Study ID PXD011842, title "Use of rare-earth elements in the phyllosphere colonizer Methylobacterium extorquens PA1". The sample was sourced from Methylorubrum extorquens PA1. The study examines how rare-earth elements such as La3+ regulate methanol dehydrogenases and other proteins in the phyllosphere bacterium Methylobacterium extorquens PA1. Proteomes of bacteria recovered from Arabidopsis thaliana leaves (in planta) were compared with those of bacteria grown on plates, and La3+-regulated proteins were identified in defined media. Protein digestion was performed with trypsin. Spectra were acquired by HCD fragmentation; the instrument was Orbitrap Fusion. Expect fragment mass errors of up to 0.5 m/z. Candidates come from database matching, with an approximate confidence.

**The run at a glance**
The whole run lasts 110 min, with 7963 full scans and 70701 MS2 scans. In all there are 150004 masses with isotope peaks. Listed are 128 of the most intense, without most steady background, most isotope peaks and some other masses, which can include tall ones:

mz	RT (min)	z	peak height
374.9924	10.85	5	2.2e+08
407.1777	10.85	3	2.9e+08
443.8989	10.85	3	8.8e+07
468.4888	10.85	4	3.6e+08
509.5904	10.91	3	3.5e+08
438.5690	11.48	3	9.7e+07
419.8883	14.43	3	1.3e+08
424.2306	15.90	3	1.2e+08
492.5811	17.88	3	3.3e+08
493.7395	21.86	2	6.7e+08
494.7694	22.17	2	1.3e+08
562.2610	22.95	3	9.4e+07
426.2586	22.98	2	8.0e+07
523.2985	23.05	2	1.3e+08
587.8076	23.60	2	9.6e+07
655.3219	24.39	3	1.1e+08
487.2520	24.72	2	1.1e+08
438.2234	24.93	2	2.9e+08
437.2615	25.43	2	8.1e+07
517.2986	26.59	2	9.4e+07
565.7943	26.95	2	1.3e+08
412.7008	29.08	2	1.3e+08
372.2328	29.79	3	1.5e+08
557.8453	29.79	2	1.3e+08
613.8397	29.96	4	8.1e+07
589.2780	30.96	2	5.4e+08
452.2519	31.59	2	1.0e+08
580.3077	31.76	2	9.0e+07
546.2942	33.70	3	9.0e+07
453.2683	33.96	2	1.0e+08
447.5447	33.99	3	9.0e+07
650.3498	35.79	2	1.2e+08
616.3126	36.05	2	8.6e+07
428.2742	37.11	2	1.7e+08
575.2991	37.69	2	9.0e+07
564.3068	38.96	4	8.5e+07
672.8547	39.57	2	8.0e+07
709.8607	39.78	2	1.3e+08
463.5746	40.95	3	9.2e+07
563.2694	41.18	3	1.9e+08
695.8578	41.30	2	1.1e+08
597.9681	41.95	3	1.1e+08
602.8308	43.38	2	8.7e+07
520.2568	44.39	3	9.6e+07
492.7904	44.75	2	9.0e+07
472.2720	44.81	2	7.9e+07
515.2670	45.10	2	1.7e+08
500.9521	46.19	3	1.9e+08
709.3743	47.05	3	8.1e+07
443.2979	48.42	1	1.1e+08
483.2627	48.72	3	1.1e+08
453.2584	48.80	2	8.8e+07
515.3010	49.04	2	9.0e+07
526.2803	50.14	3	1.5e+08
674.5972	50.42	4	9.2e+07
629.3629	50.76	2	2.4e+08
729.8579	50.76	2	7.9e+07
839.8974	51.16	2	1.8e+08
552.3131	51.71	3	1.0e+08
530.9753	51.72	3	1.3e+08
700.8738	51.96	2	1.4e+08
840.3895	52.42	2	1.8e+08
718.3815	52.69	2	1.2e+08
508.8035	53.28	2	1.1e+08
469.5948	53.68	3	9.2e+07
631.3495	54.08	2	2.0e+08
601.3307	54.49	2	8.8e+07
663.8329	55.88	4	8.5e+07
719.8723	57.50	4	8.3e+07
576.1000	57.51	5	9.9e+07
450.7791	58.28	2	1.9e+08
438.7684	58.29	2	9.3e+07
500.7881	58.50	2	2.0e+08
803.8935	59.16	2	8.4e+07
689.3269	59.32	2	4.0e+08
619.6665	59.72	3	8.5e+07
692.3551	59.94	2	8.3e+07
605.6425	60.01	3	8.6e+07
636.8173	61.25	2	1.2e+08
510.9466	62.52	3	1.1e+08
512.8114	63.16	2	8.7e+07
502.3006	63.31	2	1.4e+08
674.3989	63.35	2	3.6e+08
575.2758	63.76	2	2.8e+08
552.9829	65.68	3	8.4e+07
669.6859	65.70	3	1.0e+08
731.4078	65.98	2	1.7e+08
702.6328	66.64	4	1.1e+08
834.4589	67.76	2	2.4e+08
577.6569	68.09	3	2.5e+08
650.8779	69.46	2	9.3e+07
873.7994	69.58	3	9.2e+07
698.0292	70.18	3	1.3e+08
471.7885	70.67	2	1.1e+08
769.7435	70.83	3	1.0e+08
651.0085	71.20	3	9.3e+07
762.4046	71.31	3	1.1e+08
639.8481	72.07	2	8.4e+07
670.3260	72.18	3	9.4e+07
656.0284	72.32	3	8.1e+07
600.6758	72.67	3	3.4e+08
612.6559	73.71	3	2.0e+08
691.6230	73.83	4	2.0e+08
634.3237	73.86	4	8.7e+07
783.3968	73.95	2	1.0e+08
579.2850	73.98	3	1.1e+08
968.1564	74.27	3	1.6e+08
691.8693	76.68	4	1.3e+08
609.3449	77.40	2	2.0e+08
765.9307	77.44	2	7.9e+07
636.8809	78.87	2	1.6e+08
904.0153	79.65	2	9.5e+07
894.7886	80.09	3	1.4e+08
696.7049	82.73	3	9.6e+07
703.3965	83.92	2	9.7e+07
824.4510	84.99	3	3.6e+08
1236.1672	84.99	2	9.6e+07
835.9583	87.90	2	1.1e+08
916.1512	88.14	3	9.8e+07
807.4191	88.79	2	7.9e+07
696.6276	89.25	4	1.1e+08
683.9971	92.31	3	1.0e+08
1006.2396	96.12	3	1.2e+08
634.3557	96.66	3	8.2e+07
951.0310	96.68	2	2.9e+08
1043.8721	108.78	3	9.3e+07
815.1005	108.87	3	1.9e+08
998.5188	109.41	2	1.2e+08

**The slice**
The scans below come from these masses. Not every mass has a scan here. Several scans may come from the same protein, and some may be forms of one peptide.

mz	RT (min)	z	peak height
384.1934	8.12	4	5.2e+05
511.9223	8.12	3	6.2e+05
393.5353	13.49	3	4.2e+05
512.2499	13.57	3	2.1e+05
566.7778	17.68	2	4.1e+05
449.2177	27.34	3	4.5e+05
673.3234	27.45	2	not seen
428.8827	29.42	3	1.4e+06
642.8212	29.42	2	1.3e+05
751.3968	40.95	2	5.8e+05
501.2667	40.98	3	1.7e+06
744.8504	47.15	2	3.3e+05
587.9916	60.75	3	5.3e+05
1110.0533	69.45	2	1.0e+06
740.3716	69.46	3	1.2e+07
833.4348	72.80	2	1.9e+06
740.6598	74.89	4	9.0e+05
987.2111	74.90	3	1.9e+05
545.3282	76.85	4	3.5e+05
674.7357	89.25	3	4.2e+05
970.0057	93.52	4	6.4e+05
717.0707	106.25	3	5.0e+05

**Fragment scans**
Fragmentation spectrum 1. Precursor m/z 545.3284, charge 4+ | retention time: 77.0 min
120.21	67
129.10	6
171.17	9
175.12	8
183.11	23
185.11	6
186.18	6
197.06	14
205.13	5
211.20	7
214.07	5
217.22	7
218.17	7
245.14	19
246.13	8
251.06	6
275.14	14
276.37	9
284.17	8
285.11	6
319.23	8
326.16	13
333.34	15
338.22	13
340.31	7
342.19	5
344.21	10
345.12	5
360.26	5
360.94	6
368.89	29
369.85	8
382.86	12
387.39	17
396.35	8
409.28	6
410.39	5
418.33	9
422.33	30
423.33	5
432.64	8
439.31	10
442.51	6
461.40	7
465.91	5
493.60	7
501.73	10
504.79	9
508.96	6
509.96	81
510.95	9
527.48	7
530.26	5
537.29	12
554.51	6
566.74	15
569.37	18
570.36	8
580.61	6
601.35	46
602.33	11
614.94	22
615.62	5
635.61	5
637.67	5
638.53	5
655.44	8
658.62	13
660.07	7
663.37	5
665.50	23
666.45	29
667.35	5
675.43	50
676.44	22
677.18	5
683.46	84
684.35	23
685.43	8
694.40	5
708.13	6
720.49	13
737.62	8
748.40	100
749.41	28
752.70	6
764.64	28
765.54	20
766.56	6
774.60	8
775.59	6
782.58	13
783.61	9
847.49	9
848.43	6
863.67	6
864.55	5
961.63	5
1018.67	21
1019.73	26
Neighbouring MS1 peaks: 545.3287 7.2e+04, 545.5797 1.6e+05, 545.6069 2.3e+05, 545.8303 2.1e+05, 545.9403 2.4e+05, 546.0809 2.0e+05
Matched peaks: y1 +R 175.12, y6 675.43, y7 +V 774.60, y9 +PF 1018.67, y9²⁺ 509.96, y10²⁺ +L 566.74, y11²⁺ +P 614.94, y12²⁺ +S 658.62, b2 +GQ 186.18, b3 +R 342.19, b6 +LPL 665.50, b6²⁺ 333.34, b7 +V 764.64, b7²⁺ 382.86, b8 +V 863.67, b8²⁺ 432.64, b14²⁺ 752.70, immonium F 120.21, y6 isotope 676.44
Interpretation: GQRLPLVVSPLPFVPAGFKR
Posterior probability: 99%
Source protein: aminomethyltransferase (gcvT, A0A2N9AXB7, Methylorubrum extorquens)

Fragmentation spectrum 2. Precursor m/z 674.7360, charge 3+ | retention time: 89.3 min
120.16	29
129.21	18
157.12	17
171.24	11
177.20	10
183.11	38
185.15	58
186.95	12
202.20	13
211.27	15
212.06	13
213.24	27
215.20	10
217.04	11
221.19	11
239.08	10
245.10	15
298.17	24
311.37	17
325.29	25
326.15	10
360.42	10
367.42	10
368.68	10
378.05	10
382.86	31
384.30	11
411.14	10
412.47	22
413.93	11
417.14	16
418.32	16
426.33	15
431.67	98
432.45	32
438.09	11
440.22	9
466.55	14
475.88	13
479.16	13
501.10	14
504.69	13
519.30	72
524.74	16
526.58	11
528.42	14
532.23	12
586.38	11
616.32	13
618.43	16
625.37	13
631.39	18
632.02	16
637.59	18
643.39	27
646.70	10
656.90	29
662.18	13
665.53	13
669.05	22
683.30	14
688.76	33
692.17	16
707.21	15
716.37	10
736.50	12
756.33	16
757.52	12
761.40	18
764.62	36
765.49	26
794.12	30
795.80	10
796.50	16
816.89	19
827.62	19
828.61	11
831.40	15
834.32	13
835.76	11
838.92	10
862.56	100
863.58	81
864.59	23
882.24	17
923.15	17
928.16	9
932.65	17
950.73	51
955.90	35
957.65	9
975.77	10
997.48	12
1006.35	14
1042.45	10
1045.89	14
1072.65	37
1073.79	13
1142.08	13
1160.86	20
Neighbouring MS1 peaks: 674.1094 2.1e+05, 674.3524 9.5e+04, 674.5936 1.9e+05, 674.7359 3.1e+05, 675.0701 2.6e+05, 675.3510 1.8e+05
Compared with scan 1, this peptide measures about 156.10 Da lighter. Shared peaks include scan 1's b6, b7 and b7²⁺. Moved by the same mass: scan 1's y6 to 519.30 (y5 here), y7 to 618.43 (y6 here), y9 to 862.56 (y8 here).
Matched peaks: y5 519.30, y6 +V 618.43, y7 +F 765.49, y8 +P 862.56, y10 +PL 1072.65, b6 665.53, b7 +V 764.62, b7²⁺ 382.86, b9 +VS 950.73, b9²⁺ 475.88, b11 +PL 1160.86, y1-H2O 129.21, b9-H2O 932.65, parent-H2O³⁺ 669.05, immonium F 120.16, y10 isotope 1073.79
Interpretation: GQRLPLVVSPLPFVPAGFK
Posterior probability: 99%
Source protein: aminomethyltransferase (gcvT, A0A2N9AXB7, Methylorubrum extorquens)

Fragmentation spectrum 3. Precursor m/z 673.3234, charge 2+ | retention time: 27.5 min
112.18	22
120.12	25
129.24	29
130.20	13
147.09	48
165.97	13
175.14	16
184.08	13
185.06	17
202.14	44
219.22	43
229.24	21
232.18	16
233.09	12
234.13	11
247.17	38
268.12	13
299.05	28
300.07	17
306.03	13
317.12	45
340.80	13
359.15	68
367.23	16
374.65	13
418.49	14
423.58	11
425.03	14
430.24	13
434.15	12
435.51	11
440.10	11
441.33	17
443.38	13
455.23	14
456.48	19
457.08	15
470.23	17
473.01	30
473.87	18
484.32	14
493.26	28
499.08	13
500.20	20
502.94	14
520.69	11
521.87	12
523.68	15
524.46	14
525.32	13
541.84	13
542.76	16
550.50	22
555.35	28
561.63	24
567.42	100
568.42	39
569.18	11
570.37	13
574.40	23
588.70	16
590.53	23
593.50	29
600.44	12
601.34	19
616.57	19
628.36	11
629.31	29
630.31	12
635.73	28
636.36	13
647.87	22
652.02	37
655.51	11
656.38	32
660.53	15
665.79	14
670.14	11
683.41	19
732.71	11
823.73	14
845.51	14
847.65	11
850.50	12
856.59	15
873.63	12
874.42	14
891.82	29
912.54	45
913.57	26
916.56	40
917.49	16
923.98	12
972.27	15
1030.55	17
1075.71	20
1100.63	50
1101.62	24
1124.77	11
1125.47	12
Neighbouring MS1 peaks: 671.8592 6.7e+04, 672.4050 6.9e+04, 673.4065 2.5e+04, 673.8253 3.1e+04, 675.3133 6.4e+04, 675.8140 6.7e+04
Matched peaks: y1 +K 147.09, y4 +HVS 470.23, y5 +P 567.42, y7 +YD 845.51, y8 +A 916.56, b2 +NS 202.14, b3 +D 317.12, b4 +L 430.24, b2-H2O 184.08, b2-NH3 185.06, b3-H2O 299.05, b5-NH3 484.32, y5 isotope 568.42, y8 isotope 917.49
Interpretation: NSDLAYDPHVSK
Posterior probability: 99%
Source protein: Oxidoreductase, FAD-binding subunit putative molybdopterin oxidoreductase, xanthine dehydrogenase family (TK0001_2970, A0A2N9AQK4, Methylorubrum extorquens)

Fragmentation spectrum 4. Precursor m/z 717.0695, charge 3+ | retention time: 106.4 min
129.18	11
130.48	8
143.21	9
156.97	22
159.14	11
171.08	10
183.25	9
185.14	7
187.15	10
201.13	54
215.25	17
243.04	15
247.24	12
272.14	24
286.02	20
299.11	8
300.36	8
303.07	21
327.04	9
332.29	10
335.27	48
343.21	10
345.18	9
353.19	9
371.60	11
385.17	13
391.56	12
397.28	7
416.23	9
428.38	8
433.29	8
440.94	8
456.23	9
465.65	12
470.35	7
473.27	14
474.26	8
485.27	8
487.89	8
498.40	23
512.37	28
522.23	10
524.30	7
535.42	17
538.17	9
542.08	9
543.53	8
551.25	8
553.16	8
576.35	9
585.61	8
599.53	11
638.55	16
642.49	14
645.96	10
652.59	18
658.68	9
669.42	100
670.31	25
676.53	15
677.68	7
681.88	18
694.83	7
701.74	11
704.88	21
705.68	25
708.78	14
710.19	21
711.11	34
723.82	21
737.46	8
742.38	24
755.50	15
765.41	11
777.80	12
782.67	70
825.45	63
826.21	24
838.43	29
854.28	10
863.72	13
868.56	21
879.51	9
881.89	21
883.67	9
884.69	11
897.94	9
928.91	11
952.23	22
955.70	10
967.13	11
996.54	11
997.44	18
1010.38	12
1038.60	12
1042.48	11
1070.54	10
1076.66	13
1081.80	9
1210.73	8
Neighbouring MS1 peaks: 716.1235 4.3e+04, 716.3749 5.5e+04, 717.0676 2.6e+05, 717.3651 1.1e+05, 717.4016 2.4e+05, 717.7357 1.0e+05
Matched peaks: y4 416.23, y5 +G 473.27, y7 +PV 669.42, y7²⁺ 335.27, y8 +L 782.67, y12 1210.73, b2 +AE 201.13, b3 +A 272.14, b8 755.50, b9 +L 868.56, b10²⁺ +A 470.35, b4-H2O 353.19, b6-H2O 553.16, b8-H2O 737.46, a4 343.21, parent-H2O³⁺ 711.11, y7 isotope 670.31
Interpretation: AEAVAEALLAEAEVLPVGLGAR
Posterior probability: 99%
Source protein: aminomethyltransferase (gcvT, A0A2N9AXB7, Methylorubrum extorquens)

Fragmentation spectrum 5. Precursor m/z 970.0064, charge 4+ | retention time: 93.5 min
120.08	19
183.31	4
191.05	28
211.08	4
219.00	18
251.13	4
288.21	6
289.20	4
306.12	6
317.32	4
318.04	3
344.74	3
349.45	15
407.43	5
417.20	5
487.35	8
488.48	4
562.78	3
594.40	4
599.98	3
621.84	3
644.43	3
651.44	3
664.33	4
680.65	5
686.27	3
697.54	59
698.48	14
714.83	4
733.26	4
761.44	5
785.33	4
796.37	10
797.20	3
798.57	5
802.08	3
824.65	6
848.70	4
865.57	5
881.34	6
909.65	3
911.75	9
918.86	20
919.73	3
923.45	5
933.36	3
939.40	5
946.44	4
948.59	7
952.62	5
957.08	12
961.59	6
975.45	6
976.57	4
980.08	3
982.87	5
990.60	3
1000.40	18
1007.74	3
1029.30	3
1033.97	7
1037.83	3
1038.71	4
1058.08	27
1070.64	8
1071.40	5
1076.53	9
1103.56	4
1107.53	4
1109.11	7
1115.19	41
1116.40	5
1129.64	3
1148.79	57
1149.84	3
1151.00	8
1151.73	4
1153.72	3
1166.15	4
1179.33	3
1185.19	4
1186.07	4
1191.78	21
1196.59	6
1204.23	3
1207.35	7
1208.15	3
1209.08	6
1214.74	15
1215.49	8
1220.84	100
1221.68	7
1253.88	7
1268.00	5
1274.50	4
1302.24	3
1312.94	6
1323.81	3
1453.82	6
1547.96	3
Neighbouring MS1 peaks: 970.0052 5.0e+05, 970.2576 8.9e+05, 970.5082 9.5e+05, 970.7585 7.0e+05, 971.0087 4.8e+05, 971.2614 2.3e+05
Matched peaks: y3 +AAR 317.32, y5 +VA 487.35, y7 +PI 697.54, y7²⁺ 349.45, y8 +V 796.37, y9 +I 909.65, y14 1453.82, y20²⁺ 1058.08, y22²⁺ +SV 1151.00, y23²⁺ +I 1207.35, y26³⁺ +LRA 918.86, y27³⁺ +D 957.08, y30³⁺ +QTE 1076.53, b2 +AF 219.00, b3 +S 306.12, b4-H2O 417.20, a2 191.05, immonium F 120.08, y7 isotope 698.48, y8 isotope 797.20
Interpretation: AFSETDQTEDLRAISVPTLVLHGEDDQIVPIVAAAR
Posterior probability: 99%
Source protein: Non-heme haloperoxidase (TK0001_1926, A0A2N9AMF4, Methylorubrum extorquens)

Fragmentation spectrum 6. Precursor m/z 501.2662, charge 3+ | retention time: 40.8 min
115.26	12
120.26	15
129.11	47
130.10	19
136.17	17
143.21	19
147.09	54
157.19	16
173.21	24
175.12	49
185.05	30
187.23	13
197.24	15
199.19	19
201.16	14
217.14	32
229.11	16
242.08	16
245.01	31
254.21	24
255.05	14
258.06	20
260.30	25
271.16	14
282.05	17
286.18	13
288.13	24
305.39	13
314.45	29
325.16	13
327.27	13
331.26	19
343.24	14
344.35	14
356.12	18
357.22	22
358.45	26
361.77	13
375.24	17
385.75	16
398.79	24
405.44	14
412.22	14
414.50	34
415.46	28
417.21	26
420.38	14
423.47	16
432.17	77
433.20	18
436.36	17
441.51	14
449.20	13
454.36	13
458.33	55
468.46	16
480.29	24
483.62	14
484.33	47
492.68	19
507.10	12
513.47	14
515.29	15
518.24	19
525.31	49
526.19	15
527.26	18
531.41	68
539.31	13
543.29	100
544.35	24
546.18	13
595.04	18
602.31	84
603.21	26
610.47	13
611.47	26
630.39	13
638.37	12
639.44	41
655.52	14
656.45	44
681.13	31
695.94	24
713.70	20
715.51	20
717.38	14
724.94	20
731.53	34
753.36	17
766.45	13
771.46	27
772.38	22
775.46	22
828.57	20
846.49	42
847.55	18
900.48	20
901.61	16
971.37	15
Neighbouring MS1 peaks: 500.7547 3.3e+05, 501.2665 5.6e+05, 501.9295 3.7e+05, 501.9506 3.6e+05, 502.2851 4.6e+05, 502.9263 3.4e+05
Matched peaks: y1 +K 147.09, y2 +I 260.30, y3 +A 331.26, y4 +T 432.17, y5 +V 531.41, y6 +A 602.31, y7 +E 731.53, y8 +D 846.49, y9²⁺ +L 480.29, y12³⁺ +RQE 458.33, b2 +ER 286.18, b4 +QE 543.29, b5 +L 656.45, b6 +D 771.46, b7 +E 900.48, b8 +A 971.37, y1-H2O 129.11, b4-H2O 525.31, b5-H2O 638.37, y4 isotope 433.20, b4-H2O isotope 526.19, b4 isotope 544.35, y6 isotope 603.21, y8 isotope 847.55
Interpretation: ERQELDEAVTAIK
Posterior probability: 99%
Source protein: Peptide chain release factor 2 (prfB, A0AAX3W9U9, Methylorubrum extorquens)

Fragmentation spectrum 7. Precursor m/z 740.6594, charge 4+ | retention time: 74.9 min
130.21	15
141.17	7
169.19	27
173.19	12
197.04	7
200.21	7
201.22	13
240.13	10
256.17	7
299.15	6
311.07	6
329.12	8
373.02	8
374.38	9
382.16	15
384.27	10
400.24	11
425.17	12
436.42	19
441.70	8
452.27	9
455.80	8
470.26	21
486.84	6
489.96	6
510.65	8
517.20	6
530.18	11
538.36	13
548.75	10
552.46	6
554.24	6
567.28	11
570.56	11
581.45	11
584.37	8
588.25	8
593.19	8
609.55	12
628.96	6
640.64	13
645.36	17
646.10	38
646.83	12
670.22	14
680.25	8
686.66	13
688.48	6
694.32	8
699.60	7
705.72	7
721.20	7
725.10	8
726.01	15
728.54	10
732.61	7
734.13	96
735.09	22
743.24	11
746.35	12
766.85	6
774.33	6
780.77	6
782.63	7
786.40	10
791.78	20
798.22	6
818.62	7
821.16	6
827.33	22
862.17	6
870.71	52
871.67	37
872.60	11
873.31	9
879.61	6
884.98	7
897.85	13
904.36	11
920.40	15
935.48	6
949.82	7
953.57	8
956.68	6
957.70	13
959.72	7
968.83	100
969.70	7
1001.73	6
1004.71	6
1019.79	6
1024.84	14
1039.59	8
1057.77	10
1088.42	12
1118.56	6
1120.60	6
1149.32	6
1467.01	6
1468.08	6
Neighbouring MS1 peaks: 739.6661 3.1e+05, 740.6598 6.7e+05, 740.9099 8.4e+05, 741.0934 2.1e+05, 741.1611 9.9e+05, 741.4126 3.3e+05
Matched peaks: y3 +HLR 425.17, y4 +L 538.36, y5 +A 609.55, y6 +H 746.35, y8 +PL 956.68, y9 +T 1057.77, y11²⁺ +AQ 628.96, y13 +PL 1467.01, y13²⁺ 734.13, y14²⁺ +D 791.78, y15²⁺ +A 827.33, y16²⁺ +S 870.71, y17²⁺ +V 920.40, y18²⁺ +P 968.83, y21²⁺ +PAA 1088.42, y21³⁺ 726.01, b2 +SL 201.22, b3 +Q 329.12, b4 +A 400.24, b11 953.57, y6-H2O 728.54, b4-H2O 382.16, b7-H2O 581.45, b11-H2O 935.48, a2 173.19, y20²⁺ or y9-H2O 1039.59, y13 isotope 1468.08
Interpretation: SLQAAGAVSPAAPVSADPLAQTPLHALHLR
Posterior probability: 99%
Source protein: a variant or close relative of aminomethyltransferase (gcvT, A0A2N9AXB7, Methylorubrum extorquens)

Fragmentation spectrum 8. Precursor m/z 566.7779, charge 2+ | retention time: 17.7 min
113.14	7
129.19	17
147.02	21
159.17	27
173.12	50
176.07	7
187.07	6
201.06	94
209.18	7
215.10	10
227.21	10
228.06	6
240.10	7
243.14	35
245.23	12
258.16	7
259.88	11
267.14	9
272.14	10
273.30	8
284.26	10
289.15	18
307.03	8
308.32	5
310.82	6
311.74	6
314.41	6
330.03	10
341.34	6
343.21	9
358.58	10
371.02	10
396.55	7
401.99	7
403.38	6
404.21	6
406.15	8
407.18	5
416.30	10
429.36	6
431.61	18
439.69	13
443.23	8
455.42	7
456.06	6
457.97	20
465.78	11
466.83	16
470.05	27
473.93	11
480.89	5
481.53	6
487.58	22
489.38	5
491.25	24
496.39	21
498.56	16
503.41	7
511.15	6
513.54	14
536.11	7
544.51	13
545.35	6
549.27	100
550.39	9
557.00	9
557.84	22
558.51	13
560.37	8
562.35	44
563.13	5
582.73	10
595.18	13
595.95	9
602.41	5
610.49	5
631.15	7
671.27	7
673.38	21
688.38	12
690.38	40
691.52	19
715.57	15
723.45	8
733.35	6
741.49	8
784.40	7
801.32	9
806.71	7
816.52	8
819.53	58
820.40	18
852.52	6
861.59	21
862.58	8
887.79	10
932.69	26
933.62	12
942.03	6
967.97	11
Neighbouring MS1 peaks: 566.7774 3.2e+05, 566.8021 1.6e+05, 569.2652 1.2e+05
Matched peaks: y1 +K 147.02, y3 +AA 289.15, y4 +D 404.21, y5 +S 491.25, y6 +A 562.35, y7 +Q 690.38, y8 +E 819.53, y9²⁺ +I 466.83, b2 +AE 201.06, b4 +IE 443.23, y1-H2O 129.19, y3-NH3 272.14, y7-NH3 673.38, a2 173.12, parent-H2O²⁺ 557.84, y7 isotope 691.52, y8 isotope 820.40
Interpretation: AEIEQASDAAK
Posterior probability: 99%
Source protein: Peptide chain release factor 2 (prfB, A0AAX3W9U9, Methylorubrum extorquens)

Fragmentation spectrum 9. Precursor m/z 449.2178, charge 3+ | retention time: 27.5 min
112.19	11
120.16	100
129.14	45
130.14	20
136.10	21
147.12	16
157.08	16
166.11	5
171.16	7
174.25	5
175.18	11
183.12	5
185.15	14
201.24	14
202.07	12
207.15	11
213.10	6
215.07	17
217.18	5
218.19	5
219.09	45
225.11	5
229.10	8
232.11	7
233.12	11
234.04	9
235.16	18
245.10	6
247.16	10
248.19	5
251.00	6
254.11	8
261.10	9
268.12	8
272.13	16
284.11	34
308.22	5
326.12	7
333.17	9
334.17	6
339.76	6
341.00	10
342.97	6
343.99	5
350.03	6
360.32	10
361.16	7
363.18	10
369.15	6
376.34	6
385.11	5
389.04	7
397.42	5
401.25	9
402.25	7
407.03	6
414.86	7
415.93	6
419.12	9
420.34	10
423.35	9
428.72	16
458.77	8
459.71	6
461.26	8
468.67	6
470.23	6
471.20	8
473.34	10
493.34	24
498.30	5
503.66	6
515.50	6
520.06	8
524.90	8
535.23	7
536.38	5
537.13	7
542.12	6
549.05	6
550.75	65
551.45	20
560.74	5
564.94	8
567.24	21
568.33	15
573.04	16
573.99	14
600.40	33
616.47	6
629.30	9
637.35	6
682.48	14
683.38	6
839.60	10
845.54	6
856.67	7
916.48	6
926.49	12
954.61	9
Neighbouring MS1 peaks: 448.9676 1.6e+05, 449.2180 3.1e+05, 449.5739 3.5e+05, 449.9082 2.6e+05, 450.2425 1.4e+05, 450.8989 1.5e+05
The same neutral mass as scan 3, in a different charge state and at about the same time. The peaks in common include scan 3's y1, y4, y5, y7 and y8.
Matched peaks: y1 +K 147.12, y3 +VS 333.17, y4 +H 470.23, y5 +P 567.24, y5²⁺ 284.11, y6 +D 682.48, y7 +Y 845.54, y7²⁺ 423.35, y8 +A 916.48, y8²⁺ 458.77, y9²⁺ +L 515.50, y10²⁺ +D 573.04, y11²⁺ +S 616.47, b11²⁺ 600.40, y1-H2O 129.14, b2-NH3 185.15, immonium Y 136.10, y6 isotope 683.38
Interpretation: NSDLAYDPHVSK
Posterior probability: 99%
Source protein: Oxidoreductase, FAD-binding subunit putative molybdopterin oxidoreductase, xanthine dehydrogenase family (TK0001_2970, A0A2N9AQK4, Methylorubrum extorquens)

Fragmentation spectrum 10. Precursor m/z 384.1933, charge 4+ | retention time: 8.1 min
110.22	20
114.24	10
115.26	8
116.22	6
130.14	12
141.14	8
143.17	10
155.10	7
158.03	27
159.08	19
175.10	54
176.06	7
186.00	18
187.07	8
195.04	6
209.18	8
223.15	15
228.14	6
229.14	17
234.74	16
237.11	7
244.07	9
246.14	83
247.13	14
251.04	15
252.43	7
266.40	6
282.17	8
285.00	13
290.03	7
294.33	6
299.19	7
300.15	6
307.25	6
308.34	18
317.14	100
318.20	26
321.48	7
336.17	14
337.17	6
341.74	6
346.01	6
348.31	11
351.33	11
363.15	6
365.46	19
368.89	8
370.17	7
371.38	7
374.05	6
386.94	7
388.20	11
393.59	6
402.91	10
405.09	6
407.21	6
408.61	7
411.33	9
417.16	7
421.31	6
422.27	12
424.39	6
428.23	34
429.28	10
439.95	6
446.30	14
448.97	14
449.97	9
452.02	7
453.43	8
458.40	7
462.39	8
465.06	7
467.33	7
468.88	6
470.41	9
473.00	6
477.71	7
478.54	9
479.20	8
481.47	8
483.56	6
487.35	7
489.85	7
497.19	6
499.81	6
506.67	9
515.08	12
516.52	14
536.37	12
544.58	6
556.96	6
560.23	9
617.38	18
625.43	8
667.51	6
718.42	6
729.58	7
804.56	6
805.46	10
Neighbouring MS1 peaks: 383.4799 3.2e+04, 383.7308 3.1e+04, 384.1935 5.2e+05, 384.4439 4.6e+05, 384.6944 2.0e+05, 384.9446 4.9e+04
Matched peaks: y1 +R 175.10, y2 +A 246.14, y3 +A 317.14, y4 +E 446.30, y6 +GG 560.23, y7 +G 617.38, y8 +T 718.42, y9 +S 805.46, y13²⁺ 625.43, b2 +NA 186.00, b3 +V 285.00, b4 +H 422.27, b11²⁺ 516.52, y2-NH3 229.14, y4-H2O 428.23, a2 or y1-NH3 158.03, immonium H 110.22, y4-H2O isotope 429.28
Interpretation: NAVHIGHSTGGGEAAR
Posterior probability: 99%
Source protein: Non-heme haloperoxidase (TK0001_1926, A0A2N9AMF4, Methylorubrum extorquens)

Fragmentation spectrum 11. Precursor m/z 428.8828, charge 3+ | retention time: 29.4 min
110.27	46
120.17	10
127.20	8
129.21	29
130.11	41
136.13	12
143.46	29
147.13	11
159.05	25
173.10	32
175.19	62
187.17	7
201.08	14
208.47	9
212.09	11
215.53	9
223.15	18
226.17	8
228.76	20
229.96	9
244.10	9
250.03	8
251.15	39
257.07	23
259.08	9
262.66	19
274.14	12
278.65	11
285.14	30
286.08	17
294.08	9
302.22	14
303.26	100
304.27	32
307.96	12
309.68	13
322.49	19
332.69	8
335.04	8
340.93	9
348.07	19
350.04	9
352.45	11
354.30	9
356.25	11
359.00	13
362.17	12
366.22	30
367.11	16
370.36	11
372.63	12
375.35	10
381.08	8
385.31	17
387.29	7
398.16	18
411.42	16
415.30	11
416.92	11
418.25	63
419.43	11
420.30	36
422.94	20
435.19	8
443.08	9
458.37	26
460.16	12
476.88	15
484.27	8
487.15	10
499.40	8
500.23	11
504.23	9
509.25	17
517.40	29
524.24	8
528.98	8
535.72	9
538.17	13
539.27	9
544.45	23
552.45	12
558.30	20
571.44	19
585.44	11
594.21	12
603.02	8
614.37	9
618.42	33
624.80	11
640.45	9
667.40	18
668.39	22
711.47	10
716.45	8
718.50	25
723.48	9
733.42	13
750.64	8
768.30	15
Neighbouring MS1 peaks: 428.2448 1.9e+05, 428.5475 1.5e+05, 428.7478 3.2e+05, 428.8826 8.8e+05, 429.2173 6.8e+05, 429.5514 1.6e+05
Matched peaks: y1 +R 175.19, y2 +K 303.26, y3 +D 418.25, y4 +V 517.40, y5 +T 618.42, y5²⁺ 309.68, y6 +D 733.42, b2 +HL 251.15, b3 +D 366.22, b5 +WD 667.40, b6 +T 768.30, y4-H2O 499.40, y6-NH3 716.45, a2 223.15, immonium H 110.27, immonium W 159.05, y3 isotope 419.43
Interpretation: HLDWDTVDKR
Posterior probability: 99%
Source protein: Peptide chain release factor 2 (prfB, A0AAX3W9U9, Methylorubrum extorquens)

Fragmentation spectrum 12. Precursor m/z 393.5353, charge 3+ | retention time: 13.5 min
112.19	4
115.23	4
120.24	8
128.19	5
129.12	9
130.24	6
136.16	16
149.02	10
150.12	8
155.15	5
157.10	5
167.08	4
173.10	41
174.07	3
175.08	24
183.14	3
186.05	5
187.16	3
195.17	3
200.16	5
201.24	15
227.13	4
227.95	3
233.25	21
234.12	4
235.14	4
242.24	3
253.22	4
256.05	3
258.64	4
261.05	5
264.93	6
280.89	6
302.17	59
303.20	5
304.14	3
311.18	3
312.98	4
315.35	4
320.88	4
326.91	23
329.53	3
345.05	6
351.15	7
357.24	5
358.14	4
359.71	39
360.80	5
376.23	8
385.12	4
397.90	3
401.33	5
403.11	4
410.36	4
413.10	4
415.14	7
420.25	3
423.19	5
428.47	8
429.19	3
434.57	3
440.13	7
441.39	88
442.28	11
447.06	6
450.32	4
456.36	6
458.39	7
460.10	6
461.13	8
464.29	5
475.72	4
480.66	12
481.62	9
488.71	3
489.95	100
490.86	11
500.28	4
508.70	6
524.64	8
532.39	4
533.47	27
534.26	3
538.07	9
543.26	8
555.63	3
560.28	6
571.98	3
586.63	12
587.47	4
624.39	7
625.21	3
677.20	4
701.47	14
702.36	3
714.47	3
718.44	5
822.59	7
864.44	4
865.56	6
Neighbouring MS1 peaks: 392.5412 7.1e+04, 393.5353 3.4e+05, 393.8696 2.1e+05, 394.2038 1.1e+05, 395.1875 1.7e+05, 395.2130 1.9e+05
Matched peaks: y1 +R 175.08, y5²⁺ 302.17, y6²⁺ +D 359.71, y7²⁺ +Y 441.39, y8²⁺ +P 489.95, y8³⁺ 326.91, y9²⁺ +S 533.47, b2 +IS 201.24, b4 +PY 461.13, y8-H2O²⁺ 480.66, a2 173.10, immonium Y 136.16
Interpretation: ISPYDSNARR
Posterior probability: 99%
Source protein: Peptide chain release factor 2 (prfB, A0AAX3W9U9, Methylorubrum extorquens)

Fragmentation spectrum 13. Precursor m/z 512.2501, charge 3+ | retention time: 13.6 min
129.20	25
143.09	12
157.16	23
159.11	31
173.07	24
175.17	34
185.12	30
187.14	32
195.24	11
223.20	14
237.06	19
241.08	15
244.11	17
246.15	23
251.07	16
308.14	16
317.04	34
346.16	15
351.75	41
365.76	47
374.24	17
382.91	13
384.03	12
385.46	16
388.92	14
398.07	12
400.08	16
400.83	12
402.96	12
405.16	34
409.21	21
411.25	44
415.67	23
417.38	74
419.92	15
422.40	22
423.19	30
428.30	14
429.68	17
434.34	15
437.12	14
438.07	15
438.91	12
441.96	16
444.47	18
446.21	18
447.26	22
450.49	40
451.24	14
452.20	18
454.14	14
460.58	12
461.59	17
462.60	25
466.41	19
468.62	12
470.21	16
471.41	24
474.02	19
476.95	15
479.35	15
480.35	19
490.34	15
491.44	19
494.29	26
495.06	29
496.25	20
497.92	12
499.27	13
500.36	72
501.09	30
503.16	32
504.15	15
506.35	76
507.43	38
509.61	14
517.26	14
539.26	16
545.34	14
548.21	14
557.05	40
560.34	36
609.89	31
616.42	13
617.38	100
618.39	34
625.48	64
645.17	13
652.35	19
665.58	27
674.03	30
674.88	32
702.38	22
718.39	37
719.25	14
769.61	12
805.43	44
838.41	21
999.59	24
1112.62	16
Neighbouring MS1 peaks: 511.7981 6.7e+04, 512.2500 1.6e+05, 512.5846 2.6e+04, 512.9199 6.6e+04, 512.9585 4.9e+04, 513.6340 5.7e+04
Relative to scan 10, the neutral mass is about 0.98 Da heavier. Recurring here: that scan's y1, y2, y4, y6, y7, y8, y9 and y13²⁺.
Matched peaks: y1 +R 175.17, y2 +A 246.15, y4 +EA 446.21, y5 +G 503.16, y6 +G 560.34, y7 +G 617.38, y8 +T 718.39, y9 +S 805.43, y11 +GH 999.59, y11²⁺ 500.36, y12 +I 1112.62, y12²⁺ 557.05, y13²⁺ +H 625.48, y13³⁺ 417.38, y14²⁺ +V 674.88, y14³⁺ 450.49, b2 +N[Deamidated]A 187.14, b4 +VH 423.19, b7²⁺ +IGH 365.76, b8²⁺ +S 409.21, b12²⁺ 545.34, b13²⁺ +E 609.89, y1-H2O 157.16, y4-H2O 428.30, a2 159.11, parent-H2O³⁺ 506.35, y5 isotope 504.15, y7 isotope 618.39, y8 isotope 719.25
Interpretation: N[Deamidated]AVHIGHSTGGGEAAR
Posterior probability: 95%
Source protein: Non-heme haloperoxidase (TK0001_1926, A0A2N9AMF4, Methylorubrum extorquens)

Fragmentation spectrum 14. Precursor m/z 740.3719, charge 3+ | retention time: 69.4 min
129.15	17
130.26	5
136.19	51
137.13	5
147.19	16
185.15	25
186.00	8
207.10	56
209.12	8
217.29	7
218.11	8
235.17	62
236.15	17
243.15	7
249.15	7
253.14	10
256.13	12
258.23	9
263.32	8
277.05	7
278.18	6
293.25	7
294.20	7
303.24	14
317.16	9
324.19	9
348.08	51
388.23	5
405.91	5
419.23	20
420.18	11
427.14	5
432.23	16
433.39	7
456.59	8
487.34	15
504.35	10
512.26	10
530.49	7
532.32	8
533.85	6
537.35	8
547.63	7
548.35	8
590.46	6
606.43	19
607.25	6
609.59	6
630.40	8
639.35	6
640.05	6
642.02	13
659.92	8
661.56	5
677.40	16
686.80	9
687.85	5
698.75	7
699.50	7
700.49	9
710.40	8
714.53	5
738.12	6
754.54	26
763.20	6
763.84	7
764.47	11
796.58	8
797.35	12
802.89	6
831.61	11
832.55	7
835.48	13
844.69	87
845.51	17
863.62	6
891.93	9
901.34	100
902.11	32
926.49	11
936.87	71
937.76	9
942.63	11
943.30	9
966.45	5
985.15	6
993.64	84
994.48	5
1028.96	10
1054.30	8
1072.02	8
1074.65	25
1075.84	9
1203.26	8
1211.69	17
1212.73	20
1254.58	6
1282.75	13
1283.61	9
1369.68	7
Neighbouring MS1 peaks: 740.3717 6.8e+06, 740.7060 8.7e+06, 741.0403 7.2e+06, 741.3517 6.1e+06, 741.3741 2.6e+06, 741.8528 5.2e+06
Matched peaks: y1 +K 147.19, y3 +VA 317.16, y4 +D 432.23, y8 831.61, y10 +DQ 1074.65, y11 +H 1211.69, y11²⁺ 606.43, y12 +A 1282.75, y12²⁺ 642.02, y14²⁺ +EL 763.20, y15²⁺ +Y 844.69, y16²⁺ +L 901.34, y17²⁺ +A 936.87, y19²⁺ +AL 1028.96, b2 +YA 235.17, b3 +L 348.08, b4 +A 419.23, b5 +L 532.32, y1-H2O 129.15, y15-H2O²⁺ 835.48, b6-H2O 677.40, a2 207.10, a5 504.35, a7 796.58, immonium Y 136.19, y8 isotope 832.55, y10 isotope 1075.84, y12 isotope 1283.61
Interpretation: YALALYELAHDQGQVDDVAK
Posterior probability: 99%
Source protein: ATP synthase subunit delta (atpH, A9W2R4, Methylorubrum extorquens)

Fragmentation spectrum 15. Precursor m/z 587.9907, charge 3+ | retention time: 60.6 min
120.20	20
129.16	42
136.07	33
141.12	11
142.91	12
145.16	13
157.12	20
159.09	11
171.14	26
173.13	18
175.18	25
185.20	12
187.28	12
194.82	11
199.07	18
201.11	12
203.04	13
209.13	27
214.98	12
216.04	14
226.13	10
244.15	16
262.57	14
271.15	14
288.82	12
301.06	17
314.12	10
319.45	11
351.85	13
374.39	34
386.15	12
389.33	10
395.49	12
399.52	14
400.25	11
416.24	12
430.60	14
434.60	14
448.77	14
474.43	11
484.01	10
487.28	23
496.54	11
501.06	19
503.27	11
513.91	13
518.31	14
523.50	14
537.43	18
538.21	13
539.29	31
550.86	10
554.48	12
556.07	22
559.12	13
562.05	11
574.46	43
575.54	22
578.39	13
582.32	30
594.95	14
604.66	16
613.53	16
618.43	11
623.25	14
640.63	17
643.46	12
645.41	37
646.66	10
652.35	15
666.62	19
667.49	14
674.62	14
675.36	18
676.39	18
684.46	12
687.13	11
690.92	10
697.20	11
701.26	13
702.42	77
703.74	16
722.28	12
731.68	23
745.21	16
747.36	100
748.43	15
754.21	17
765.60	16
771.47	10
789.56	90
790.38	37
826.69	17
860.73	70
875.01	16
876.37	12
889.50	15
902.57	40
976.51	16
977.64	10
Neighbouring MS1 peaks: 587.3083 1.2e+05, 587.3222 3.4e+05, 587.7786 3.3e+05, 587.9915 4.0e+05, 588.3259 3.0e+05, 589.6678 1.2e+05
Matched peaks: y1 +R 175.18, y3 +QL 416.24, y5 +SA 574.46, y6 +A 645.41, y7 +G 702.42, y8 +S 789.56, y9 +L 902.57, b2 +AH 209.13, b8 747.36, b8²⁺ 374.39, b13²⁺ 594.95, y1-H2O 157.12, y8-H2O 771.47, y4 or b10²⁺ 487.28, y7-H2O or y14-H2O²⁺ 684.46, y5 isotope 575.54, b8 isotope 748.43, y8 isotope 790.38
Interpretation: AHPAVAEALLSGASAQLR
Posterior probability: 99%
Source protein: Oxidoreductase, FAD-binding subunit putative molybdopterin oxidoreductase, xanthine dehydrogenase family (TK0001_2970, A0A2N9AQK4, Methylorubrum extorquens)

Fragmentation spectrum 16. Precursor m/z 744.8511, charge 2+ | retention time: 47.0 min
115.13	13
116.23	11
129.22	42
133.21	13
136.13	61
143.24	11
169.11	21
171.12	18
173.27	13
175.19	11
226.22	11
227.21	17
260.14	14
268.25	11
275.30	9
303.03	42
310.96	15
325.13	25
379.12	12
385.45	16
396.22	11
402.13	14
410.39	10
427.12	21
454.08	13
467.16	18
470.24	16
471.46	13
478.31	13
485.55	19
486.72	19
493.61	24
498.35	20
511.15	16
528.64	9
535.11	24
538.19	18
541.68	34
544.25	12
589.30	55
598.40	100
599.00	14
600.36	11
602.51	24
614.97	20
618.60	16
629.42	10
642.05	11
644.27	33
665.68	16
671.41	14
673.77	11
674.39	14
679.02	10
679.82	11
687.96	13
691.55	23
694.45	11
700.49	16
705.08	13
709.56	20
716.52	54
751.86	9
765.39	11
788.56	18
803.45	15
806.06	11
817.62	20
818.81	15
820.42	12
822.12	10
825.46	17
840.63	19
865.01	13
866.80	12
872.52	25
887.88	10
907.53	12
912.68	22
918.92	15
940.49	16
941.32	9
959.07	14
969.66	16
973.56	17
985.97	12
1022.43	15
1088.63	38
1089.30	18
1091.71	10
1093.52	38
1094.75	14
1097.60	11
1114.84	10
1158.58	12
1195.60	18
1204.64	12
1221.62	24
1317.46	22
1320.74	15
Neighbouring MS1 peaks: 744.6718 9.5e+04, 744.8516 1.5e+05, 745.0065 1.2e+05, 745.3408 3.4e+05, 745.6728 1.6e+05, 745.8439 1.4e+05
Matched peaks: y1 +R 175.19, y6 691.55, y7 +E 820.42, y8 +S 907.53, y9 +D 1022.43, y10 +A 1093.52, y11 +Q 1221.62, y12 +V 1320.74, y13²⁺ +P 709.56, b2 +AP 169.11, b3 +V 268.25, b4 +Q 396.22, b5 +A 467.16, y6-NH3 674.39, b4-NH3 379.12
Interpretation: APVQADSEGMWAAR
Posterior probability: 99%
Source protein: Sugar O-methyltransferase (KEC54_00710, A0AAX3WFF9, Methylorubrum extorquens)

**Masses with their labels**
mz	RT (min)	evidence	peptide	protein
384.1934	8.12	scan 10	NAVHIGHSTGGGEAAR	Non-heme haloperoxidase (A0A2N9AMF4)
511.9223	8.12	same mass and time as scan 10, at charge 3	NAVHIGHSTGGGEAAR	Non-heme haloperoxidase (A0A2N9AMF4)
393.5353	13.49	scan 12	ISPYDSNARR	prfB
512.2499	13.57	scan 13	N[Deamidated]AVHIGHSTGGGEAAR	Non-heme haloperoxidase (A0A2N9AMF4)
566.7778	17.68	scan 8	AEIEQASDAAK	prfB
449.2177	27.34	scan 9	NSDLAYDPHVSK	Oxidoreductase, FAD-binding subunit putative molybdopterin oxidoreductase, xanthine dehydrogenase family (A0A2N9AQK4)
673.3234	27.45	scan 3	NSDLAYDPHVSK	Oxidoreductase, FAD-binding subunit putative molybdopterin oxidoreductase, xanthine dehydrogenase family (A0A2N9AQK4)
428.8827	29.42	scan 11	HLDWDTVDKR	prfB
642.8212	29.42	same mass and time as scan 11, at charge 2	HLDWDTVDKR	prfB
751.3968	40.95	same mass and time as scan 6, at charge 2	ERQELDEAVTAIK	prfB
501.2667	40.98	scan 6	ERQELDEAVTAIK	prfB
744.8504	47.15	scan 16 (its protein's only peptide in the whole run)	APVQADSEGMWAAR	Sugar O-methyltransferase (A0AAX3WFF9) (rests on one peptide)
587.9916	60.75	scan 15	AHPAVAEALLSGASAQLR	Oxidoreductase, FAD-binding subunit putative molybdopterin oxidoreductase, xanthine dehydrogenase family (A0A2N9AQK4)
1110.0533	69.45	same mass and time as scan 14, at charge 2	YALALYELAHDQGQVDDVAK	atpH
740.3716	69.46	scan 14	YALALYELAHDQGQVDDVAK	atpH
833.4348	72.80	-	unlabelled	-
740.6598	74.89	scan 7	SLQAAGAVSPAAPVSADPLAQTPLHALHLR	a variant or close relative of gcvT
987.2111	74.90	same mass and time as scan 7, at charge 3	SLQAAGAVSPAAPVSADPLAQTPLHALHLR	a variant or close relative of gcvT
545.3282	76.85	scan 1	GQRLPLVVSPLPFVPAGFKR	gcvT
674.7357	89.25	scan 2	GQRLPLVVSPLPFVPAGFK	gcvT
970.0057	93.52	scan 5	AFSETDQTEDLRAISVPTLVLHGEDDQIVPIVAAAR	Non-heme haloperoxidase (A0A2N9AMF4)
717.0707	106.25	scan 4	AEAVAEALLAEAEVLPVGLGAR	gcvT

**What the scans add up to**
- Scans 1, 2, 4 and 7: 4 peptides of aminomethyltransferase (gcvT, A0A2N9AXB7, Methylorubrum extorquens) or of its close relatives.
- Scans 3, 9 and 15: 2 peptides of Oxidoreductase, FAD-binding subunit putative molybdopterin oxidoreductase, xanthine dehydrogenase family (TK0001_2970, A0A2N9AQK4, Methylorubrum extorquens). These scans cover residues 75-104 of its 349 residues.
- Scans 5, 10 and 13: 2 peptides of Non-heme haloperoxidase (TK0001_1926, A0A2N9AMF4, Methylorubrum extorquens). These scans cover residues 90-105 and 204-239 of its 278 residues.
- Scans 6, 8, 11 and 12: 4 peptides of Peptide chain release factor 2 (prfB, A0AAX3W9U9, Methylorubrum extorquens). These scans cover residues 3-13, 22-31, 57-69 and 202-211 of its 375 residues.